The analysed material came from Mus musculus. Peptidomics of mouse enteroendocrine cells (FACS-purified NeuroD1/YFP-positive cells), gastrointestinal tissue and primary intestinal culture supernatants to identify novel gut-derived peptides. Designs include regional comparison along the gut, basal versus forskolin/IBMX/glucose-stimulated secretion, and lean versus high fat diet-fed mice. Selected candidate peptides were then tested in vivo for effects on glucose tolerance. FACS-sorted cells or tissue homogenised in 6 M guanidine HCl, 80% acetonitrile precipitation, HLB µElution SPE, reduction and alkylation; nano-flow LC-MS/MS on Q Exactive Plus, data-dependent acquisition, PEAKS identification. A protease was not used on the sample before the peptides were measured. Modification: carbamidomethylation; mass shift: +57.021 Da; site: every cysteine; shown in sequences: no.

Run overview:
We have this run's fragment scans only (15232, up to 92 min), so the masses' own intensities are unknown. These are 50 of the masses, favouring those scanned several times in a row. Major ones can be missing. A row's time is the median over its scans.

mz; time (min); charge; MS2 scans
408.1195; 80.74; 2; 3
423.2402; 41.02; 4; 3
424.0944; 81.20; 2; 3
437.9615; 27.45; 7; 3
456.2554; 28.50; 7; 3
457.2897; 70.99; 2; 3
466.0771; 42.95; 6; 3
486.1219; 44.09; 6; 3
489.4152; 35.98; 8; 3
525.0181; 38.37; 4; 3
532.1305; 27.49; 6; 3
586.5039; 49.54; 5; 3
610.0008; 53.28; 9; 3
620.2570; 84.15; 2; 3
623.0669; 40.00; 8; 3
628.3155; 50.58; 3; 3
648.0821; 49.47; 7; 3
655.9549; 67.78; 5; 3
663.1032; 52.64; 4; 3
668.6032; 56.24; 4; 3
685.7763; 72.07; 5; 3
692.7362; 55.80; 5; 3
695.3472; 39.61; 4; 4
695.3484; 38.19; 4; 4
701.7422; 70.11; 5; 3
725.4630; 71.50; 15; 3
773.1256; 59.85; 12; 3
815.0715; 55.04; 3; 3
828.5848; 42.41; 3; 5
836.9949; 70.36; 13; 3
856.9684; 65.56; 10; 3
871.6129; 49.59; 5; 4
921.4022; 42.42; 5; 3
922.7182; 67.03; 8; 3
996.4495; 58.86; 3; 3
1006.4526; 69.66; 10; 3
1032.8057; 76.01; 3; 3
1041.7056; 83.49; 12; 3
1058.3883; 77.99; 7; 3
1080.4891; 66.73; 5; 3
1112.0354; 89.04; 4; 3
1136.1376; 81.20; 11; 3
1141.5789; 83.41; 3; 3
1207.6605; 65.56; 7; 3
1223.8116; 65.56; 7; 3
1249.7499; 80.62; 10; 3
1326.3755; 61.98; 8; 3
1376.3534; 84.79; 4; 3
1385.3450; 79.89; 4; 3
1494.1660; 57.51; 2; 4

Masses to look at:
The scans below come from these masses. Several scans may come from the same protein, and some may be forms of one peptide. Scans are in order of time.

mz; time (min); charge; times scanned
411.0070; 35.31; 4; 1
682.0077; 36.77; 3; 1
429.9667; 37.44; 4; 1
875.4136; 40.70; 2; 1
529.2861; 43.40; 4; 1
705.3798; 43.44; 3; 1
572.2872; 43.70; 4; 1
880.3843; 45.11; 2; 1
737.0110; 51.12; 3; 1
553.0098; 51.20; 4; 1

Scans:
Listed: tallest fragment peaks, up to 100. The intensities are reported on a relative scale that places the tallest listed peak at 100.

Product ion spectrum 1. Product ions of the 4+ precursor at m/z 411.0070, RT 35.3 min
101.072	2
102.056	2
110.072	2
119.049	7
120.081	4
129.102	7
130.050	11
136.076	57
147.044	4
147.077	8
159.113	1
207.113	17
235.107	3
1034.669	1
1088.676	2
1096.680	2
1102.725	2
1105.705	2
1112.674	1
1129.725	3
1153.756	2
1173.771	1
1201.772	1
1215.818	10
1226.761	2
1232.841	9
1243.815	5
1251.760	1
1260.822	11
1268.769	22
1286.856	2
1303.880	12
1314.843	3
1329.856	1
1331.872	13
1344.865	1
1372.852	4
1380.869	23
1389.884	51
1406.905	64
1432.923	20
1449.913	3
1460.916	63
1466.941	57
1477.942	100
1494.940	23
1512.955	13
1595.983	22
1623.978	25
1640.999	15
ID: YAPRLRINKRILQ
Estimated confidence: 90%
Could also be: none
Source protein: Ezrin (Ezr, P26040)
Labelled peaks:
Q immonium 101.072
y1-NH3 130.050
Y immonium 136.076
y1 147.077
a2 207.113
b2 235.107
b9 1112.674
y9 1153.756
b10 1268.769
y11-NH3 1389.884
y11 1406.905
y12-NH3 1460.916
a12 1466.941
y12 1477.942
b12 1494.940
precursor 1640.999

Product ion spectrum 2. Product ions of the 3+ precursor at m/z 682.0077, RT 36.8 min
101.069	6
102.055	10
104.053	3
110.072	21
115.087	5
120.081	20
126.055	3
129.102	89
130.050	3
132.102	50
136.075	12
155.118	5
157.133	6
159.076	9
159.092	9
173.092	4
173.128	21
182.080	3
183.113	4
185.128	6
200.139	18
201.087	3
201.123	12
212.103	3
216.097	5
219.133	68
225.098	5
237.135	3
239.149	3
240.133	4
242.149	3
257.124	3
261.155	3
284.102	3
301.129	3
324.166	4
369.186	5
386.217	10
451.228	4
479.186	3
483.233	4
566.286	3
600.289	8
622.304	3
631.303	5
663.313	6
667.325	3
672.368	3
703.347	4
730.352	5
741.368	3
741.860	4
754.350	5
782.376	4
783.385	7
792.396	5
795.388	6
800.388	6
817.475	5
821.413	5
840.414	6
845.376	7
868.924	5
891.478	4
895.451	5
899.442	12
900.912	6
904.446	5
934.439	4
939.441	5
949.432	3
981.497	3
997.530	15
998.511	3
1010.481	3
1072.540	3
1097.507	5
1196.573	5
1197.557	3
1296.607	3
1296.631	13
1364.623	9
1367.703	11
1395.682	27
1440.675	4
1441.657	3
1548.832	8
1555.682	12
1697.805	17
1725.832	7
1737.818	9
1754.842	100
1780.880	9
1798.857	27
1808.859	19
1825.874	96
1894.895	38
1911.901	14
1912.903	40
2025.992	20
ID: AKWNTEDKVSHVSTGGGASL
Estimated confidence: 99%
Could also be: none
Source protein: Phosphoglycerate kinase 1 (Pgk1, P09411)
Labelled peaks:
E immonium 102.055
H immonium 110.072
y1 132.102
int TG 159.076
W immonium 159.092
b2-NH3 183.113
b2 200.139
y2-H2O 201.123
int NT 216.097
y2 219.133
int SH 225.098
int HV 237.135
int WN 301.129
int VSH 324.166
b3-NH3 369.186
b3 386.217
b4-NH3 483.233
y8-H2O 631.303
b6 730.352
b13^2 741.860
b14-H2O^2 783.385
b14^2 792.396
b16-H2O^2 840.414
b7 845.376
b17-H2O^2 868.924
b18-H2O^2 904.446
b9 1072.540
b11 1296.631
a12 1367.703
b12 1395.682
b16 1697.805
b17-NH3 1737.818
b17 1754.842
b18-NH3 1808.859
b18 1825.874
b19-H2O 1894.895
b19 1912.903

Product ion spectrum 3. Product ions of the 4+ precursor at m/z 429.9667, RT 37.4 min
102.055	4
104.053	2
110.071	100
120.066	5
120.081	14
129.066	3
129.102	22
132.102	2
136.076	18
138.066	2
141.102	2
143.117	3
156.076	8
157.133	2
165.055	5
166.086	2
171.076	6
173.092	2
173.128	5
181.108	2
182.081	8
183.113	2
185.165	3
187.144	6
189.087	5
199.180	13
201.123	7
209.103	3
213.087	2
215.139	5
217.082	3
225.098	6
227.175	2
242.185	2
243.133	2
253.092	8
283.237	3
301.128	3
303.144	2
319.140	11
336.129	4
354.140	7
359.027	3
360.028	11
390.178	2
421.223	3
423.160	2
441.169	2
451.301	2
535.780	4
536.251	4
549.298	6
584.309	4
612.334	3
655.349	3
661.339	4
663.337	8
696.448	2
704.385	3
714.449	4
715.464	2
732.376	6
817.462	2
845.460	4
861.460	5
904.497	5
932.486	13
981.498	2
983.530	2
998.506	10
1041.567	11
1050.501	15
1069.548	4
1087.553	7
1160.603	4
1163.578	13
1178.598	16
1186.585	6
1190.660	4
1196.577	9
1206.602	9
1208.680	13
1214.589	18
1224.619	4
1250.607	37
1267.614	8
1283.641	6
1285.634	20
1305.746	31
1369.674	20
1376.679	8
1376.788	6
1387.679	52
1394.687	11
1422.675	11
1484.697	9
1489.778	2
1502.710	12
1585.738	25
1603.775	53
ID: ITDHSITARGFQAHY
Estimated confidence: 99%
Could also be: none
Source protein: Scavenger receptor cysteine-rich domain-containing protein DMBT1 (Dmbt1, Q60997)
Labelled peaks:
H immonium 110.071
F immonium 120.081
Y immonium 136.076
int TA 173.092
int SI-CO 173.128
int AH-CO 181.108
y1 182.081
int SI-H2O 183.113
a2 187.144
int TD-CO 189.087
int SI 201.123
int AH 209.103
b2 215.139
int TD 217.082
int HS 225.098
int DH 253.092
y2-H2O 301.128
y2 319.140
int TDH-H2O 336.129
int TDH 354.140
y3 390.178
int TDHS 441.169
b5-H2O 536.251
y9 1050.501
y10 1163.578
y11 1250.607
y12-H2O 1369.674
y12 1387.679
y13-H2O 1484.697
y13 1502.710
y14-H2O 1585.738
y14 1603.775

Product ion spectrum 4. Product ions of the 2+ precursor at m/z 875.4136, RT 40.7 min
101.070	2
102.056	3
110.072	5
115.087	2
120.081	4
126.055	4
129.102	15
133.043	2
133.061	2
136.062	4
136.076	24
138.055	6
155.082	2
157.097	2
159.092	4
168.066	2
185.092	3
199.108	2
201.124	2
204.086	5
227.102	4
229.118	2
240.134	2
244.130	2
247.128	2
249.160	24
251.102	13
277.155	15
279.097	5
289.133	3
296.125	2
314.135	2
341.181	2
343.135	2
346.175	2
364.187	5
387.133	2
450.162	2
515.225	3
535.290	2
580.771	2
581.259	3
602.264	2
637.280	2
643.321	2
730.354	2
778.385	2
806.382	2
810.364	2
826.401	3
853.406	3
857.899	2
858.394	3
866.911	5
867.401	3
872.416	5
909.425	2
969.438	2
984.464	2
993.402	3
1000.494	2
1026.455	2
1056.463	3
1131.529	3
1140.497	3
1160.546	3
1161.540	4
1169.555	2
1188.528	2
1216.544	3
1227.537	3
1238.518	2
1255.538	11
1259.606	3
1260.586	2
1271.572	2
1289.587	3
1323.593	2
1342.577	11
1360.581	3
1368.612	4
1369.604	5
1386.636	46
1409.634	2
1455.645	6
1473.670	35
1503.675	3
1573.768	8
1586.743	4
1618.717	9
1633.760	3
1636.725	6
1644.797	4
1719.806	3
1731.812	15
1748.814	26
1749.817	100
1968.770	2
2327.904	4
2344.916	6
ID: YLSPECKKYYGNDL
Estimated confidence: 99%
Could also be: none
Source protein: ABPBG26 (Scgb2b26, Q8JZX1)
Labelled peaks:
E immonium 102.056
C(cam) immonium 133.043
Y immonium 136.076
y2-H2O 229.118
y2 247.128
a2 249.160
b2 277.155
int SPE-H2O 296.125
int SPE 314.135
b3-H2O 346.175
b3 364.187
int PEC 387.133
int YGND 450.162
int PECK 515.225
y9^2 580.771
y5 581.259
int PECKK 643.321
int PECKKY 806.382
precursor-NH3^2 866.911
y7 872.416
y8 1000.494
y9 1160.546
y9 13C 1161.540
b9 1169.555
y10-H2O 1271.572
y10 1289.587
y11-H2O 1368.612
y11-NH3 1369.604
y11 1386.636
y12-H2O 1455.645
y12 1473.670
b12 1503.675
y13 1586.743
b13 1618.717
precursor 1749.817

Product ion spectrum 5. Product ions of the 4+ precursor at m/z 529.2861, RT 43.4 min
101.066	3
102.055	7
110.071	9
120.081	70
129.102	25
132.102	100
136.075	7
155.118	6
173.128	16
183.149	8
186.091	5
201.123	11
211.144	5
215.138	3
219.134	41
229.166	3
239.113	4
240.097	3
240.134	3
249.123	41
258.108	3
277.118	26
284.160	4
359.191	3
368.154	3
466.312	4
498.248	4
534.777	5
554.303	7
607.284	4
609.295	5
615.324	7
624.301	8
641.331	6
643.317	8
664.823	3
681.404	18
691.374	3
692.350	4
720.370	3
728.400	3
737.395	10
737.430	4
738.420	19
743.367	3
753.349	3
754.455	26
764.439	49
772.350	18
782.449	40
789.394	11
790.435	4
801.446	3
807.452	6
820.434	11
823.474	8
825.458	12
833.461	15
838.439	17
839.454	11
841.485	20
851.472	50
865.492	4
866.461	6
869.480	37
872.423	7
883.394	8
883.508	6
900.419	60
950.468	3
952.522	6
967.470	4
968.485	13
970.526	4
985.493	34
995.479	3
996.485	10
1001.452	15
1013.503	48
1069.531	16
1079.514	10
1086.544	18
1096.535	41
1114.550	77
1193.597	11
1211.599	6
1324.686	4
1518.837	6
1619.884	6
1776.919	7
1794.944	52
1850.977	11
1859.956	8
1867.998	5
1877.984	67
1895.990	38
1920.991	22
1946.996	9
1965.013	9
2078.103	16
ID: FEKTHEQLTPLVRSAGTSL
Estimated confidence: 99%
Could also be: none
Source protein: Apolipoprotein A-II (Apoa2, P09813)
Labelled peaks:
E immonium 102.055
H immonium 110.071
F immonium 120.081
y1 132.102
int PL-CO 183.149
y2-H2O 201.123
int PL 211.144
int LT 215.138
y2 219.134
int TH 239.113
int EQ-H2O 240.097
a2 249.123
int EQ 258.108
b2 277.118
y4-H2O 359.191
int THE 368.154
int PLVR 466.312
b8-H2O^2 498.248
a5 615.324
b5 643.317
y7 691.374
y8 790.435
a7 872.423
b7-NH3 883.394
b7 900.419
b8 1013.503
b9-H2O 1096.535
b9 1114.550
b10-H2O 1193.597
b10 1211.599
b11 1324.686
b16-H2O 1776.919
b16 1794.944
a17 1867.998
b17-H2O 1877.984
b17 1895.990
b18-H2O 1965.013

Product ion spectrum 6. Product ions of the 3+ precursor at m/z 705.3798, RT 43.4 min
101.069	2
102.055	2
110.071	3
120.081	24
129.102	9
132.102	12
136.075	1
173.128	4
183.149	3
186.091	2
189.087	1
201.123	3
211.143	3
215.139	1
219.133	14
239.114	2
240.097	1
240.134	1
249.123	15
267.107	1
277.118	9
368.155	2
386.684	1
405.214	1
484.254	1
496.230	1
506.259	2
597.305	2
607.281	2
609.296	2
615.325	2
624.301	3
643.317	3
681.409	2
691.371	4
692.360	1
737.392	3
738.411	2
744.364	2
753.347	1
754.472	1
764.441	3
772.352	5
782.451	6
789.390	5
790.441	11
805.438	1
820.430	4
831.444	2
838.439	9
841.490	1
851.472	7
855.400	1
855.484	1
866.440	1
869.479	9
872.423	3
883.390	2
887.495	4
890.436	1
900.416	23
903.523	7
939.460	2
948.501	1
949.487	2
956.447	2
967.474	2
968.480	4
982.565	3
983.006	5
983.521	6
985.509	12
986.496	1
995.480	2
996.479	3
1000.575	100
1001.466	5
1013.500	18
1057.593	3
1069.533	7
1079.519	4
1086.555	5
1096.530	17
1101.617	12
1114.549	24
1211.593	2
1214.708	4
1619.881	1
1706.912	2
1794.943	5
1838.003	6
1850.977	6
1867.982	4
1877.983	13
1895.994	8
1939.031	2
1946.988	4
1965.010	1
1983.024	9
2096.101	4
The same neutral mass as scan 5, at another charge and at about the same time. Recurring here: that scan's b9, b10, b16, b17, y1, y2, y7 and y8.
ID: FEKTHEQLTPLVRSAGTSL
Estimated confidence: 99%
Could also be: none
Source protein: Apolipoprotein A-II (Apoa2, P09813)
Labelled peaks:
E immonium 102.055
H immonium 110.071
F immonium 120.081
y1 132.102
int PL-CO 183.149
int TS 189.087
y2-H2O 201.123
int PL 211.143
int LT 215.139
y2 219.133
int TH 239.114
a2 249.123
int HE 267.107
b2 277.118
int THE 368.155
b6^2 386.684
b3 405.214
b4 506.259
b10-H2O^2 597.305
a5 615.325
b5 643.317
y7 691.371
y8 790.441
a7 872.423
b7-NH3 883.390
b7 900.416
y9 903.523
b17^2 948.501
y10-H2O 982.565
b18-H2O^2 983.006
a8 985.509
b8-NH3 996.479
y10 1000.575
b8 1013.500
a9 1086.555
b9-H2O 1096.530
y11 1101.617
b9 1114.549
b10 1211.593
y12 1214.708
b16 1794.943
y17 1838.003
b17-H2O 1877.983
b17 1895.994
b18-H2O 1965.010
b18 1983.024

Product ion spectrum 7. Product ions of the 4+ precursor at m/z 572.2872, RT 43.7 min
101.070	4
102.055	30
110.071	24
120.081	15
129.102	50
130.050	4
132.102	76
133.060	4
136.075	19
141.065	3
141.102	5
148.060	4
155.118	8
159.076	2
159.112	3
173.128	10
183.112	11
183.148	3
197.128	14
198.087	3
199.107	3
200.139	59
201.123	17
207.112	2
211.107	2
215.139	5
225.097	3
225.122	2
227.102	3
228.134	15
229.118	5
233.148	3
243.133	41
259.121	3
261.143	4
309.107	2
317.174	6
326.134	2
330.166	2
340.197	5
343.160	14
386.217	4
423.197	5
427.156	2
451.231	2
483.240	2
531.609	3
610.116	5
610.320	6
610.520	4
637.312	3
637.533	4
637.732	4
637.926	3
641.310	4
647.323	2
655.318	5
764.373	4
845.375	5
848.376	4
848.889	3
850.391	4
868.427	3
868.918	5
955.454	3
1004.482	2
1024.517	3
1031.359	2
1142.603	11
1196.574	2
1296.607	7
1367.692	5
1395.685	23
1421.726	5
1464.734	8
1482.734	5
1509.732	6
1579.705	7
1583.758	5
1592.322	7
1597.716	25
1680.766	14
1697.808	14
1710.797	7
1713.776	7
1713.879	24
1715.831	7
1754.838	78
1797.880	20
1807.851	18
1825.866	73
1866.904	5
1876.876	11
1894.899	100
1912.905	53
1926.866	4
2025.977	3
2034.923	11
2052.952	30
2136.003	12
Against scan 2, the neutral mass is about 242.12 Da heavier. Recurring here: that scan's b3, b7, b12, b16, b17, b18, b19 and y1.
ID: AKWNTEDKVSHVSTGGGASLEL
Estimated confidence: 99%
Could also be: none
Source protein: Phosphoglycerate kinase 1 (Pgk1, P09411)
Labelled peaks:
E immonium 102.055
H immonium 110.071
y1 132.102
int TG-H2O 141.065
int TG 159.076
int SL-CO 173.128
b2-NH3 183.112
b2 200.139
int SL 201.123
int SH 225.097
y2-H2O 243.133
y2 261.143
int SLE 330.166
b3 386.217
b7^2 423.197
b4-NH3 483.240
b7 845.375
b17-H2O^2 868.918
b8-H2O 955.454
b20-H2O^2 1004.482
y13-H2O 1196.574
a12 1367.692
b12 1395.685
b13-H2O 1464.734
b13 1482.734
b14 1583.758
b16-NH3 1680.766
b16 1697.808
b17 1754.838
a18 1797.880
b18-H2O 1807.851
b18 1825.866
b19-H2O 1894.899
b19 1912.905
b20 2025.977

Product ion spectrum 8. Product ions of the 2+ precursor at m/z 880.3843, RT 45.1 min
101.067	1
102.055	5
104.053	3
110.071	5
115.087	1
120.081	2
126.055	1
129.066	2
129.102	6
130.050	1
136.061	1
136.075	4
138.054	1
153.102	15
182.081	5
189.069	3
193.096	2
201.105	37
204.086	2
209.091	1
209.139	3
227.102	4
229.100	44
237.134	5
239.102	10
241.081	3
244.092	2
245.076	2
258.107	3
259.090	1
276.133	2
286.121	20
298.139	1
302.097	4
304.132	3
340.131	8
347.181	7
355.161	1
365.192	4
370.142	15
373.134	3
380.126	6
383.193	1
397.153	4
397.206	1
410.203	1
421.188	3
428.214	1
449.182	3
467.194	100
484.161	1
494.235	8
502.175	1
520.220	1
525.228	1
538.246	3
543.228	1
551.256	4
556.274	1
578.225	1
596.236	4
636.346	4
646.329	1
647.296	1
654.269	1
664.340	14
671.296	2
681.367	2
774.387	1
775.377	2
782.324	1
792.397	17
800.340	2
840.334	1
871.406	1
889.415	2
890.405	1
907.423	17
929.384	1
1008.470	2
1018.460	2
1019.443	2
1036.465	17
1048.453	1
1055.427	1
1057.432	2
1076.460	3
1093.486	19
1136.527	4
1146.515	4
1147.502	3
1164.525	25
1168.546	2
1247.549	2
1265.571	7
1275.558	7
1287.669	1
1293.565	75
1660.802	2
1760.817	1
ID: HVQEGLQDEGAEPMGY
Estimated confidence: 99%
Could also be: none
Source protein: Ezrin (Ezr, P26040)
Labelled peaks:
E immonium 102.055
M immonium 104.053
H immonium 110.071
int GA 129.066
Y immonium 136.075
y1 182.081
int MG 189.069
int PM-CO 201.105
int EP-H2O 209.091
a2 209.139
int EP 227.102
int PM 229.100
b2 237.134
y2 239.102
int QD 244.092
int DE 245.076
int QE 258.107
int PMG 286.121
int AEP 298.139
int DEG 302.097
b3-H2O 347.181
int GAEP 355.161
b3 365.192
y3 370.142
int QDE 373.134
int QEGL 428.214
y4-H2O 449.182
y4 467.194
b4 494.235
b10-H2O^2 538.246
b5 551.256
y5-H2O 578.225
y5 596.236
a6 636.346
b6-H2O 646.329
b6 664.340
b7-H2O 774.387
b7-NH3 775.377
b7 792.397
b8-H2O 889.415
b8-NH3 890.405
b8 907.423
a9 1008.470
b9-H2O 1018.460
b9-NH3 1019.443
b9 1036.465
b10-NH3 1076.460
b10 1093.486
a11 1136.527
b11-H2O 1146.515
b11-NH3 1147.502
b11 1164.525
a12 1265.571
b12-H2O 1275.558
b12 1293.565

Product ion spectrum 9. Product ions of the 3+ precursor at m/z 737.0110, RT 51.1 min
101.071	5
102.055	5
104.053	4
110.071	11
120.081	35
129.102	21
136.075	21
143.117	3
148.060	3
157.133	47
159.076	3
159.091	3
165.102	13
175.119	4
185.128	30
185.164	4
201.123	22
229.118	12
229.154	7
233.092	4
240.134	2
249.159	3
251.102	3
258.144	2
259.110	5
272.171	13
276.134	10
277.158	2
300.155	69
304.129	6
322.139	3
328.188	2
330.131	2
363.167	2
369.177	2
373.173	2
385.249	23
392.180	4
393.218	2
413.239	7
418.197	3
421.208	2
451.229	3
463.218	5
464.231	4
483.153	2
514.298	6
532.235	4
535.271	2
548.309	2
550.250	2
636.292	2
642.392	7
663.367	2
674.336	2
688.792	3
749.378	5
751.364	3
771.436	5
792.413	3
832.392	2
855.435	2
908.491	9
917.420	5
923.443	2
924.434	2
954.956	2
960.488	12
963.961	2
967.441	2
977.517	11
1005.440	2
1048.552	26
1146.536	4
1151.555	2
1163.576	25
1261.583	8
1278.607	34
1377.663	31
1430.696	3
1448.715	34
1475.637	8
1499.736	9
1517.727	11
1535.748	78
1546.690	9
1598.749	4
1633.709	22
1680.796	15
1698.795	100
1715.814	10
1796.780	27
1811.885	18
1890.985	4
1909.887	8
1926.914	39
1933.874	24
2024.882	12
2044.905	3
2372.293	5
ID: FQSMTDYGKDLMEKAKTSE
Estimated confidence: 99%
Could also be: none
Source protein: Apolipoprotein A-II (Apoa2, P09813)
Labelled peaks:
Q immonium 101.071
E immonium 102.055
M immonium 104.053
F immonium 120.081
Y immonium 136.075
y1 148.060
b2-NH3 259.110
b2 276.134
b3 363.167
y4 464.231
y5 535.271
y6 663.367
y7 792.413
y8 923.443
y17^2 967.441
y10 1151.555
y13 1499.736
y15-NH3 1698.795
y15 1715.814
y17 1933.874
b18-NH3 2044.905

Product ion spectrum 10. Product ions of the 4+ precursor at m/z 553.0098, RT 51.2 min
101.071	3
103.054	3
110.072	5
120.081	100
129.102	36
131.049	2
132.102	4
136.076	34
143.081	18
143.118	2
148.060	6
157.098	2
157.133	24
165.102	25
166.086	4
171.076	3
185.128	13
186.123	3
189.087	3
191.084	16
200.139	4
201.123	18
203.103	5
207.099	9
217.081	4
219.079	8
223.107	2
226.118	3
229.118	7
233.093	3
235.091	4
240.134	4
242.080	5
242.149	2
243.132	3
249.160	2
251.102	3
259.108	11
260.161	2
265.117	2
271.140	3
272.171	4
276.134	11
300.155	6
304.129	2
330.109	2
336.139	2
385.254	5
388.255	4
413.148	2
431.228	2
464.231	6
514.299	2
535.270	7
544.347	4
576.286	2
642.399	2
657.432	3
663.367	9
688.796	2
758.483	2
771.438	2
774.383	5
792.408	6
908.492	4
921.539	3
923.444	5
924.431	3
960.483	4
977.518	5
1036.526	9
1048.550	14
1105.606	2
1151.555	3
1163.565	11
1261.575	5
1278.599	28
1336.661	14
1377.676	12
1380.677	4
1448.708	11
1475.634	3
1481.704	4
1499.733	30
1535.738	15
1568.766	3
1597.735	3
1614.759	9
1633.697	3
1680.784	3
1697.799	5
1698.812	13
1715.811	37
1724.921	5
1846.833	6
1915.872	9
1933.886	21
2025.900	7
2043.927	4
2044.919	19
Same neutral mass as scan 9, at another charge and at about the same time. Shared peaks include scan 9's y5, y6, y7, y8, y10, y13, y15 and y17.
ID: FQSMTDYGKDLMEKAKTSE
Estimated confidence: 99%
Could also be: none
Source protein: Apolipoprotein A-II (Apoa2, P09813)
Labelled peaks:
Q immonium 101.071
F immonium 120.081
Y immonium 136.076
y1 148.060
int TS-H2O 171.076
int GK 186.123
int TS 189.087
int SM-CO 191.084
int KA 200.139
int DL-CO 201.123
y2-H2O 217.081
int SM 219.079
int DL 229.118
int MT 233.093
y2 235.091
b2-NH3 259.108
b2 276.134
y3 336.139
y4 464.231
y5 535.270
y10^2 576.286
y6 663.367
y7 792.408
y8 923.444
y9 1036.526
y10 1151.555
y12 1336.661
y13-H2O 1481.704
y13 1499.733
y14-NH3 1597.735
y14 1614.759
y15-H2O 1697.799
y15 1715.811
y16 1846.833
y17-H2O 1915.872
y17 1933.886
b18-H2O 2043.927
b18-NH3 2044.919

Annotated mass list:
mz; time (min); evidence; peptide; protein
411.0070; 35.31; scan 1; YAPRLRINKRILQ; Ezr
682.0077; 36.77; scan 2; AKWNTEDKVSHVSTGGGASL; Pgk1
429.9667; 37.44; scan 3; ITDHSITARGFQAHY; Dmbt1
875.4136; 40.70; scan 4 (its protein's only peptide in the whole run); YLSPECKKYYGNDL; Scgb2b26 (rests on one peptide)
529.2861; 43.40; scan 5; FEKTHEQLTPLVRSAGTSL; Apoa2
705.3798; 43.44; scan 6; FEKTHEQLTPLVRSAGTSL; Apoa2
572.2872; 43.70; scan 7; AKWNTEDKVSHVSTGGGASLEL; Pgk1
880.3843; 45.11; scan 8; HVQEGLQDEGAEPMGY; Ezr
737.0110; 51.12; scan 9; FQSMTDYGKDLMEKAKTSE; Apoa2
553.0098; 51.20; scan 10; FQSMTDYGKDLMEKAKTSE; Apoa2

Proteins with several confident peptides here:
- Scans 1 and 8: 2 peptides of Ezrin (Ezr, P26040). These scans cover residues 270-282 and 484-499 of its 586 residues.
- Scans 2 and 7: 2 peptides of Phosphoglycerate kinase 1 (Pgk1, P09411). These scans cover residues 381-402 of its 417 residues.
- Scans 5, 6, 9 and 10: 2 peptides of Apolipoprotein A-II (Apoa2, P09813). These scans cover residues 38-56 and 65-83 of its 102 residues.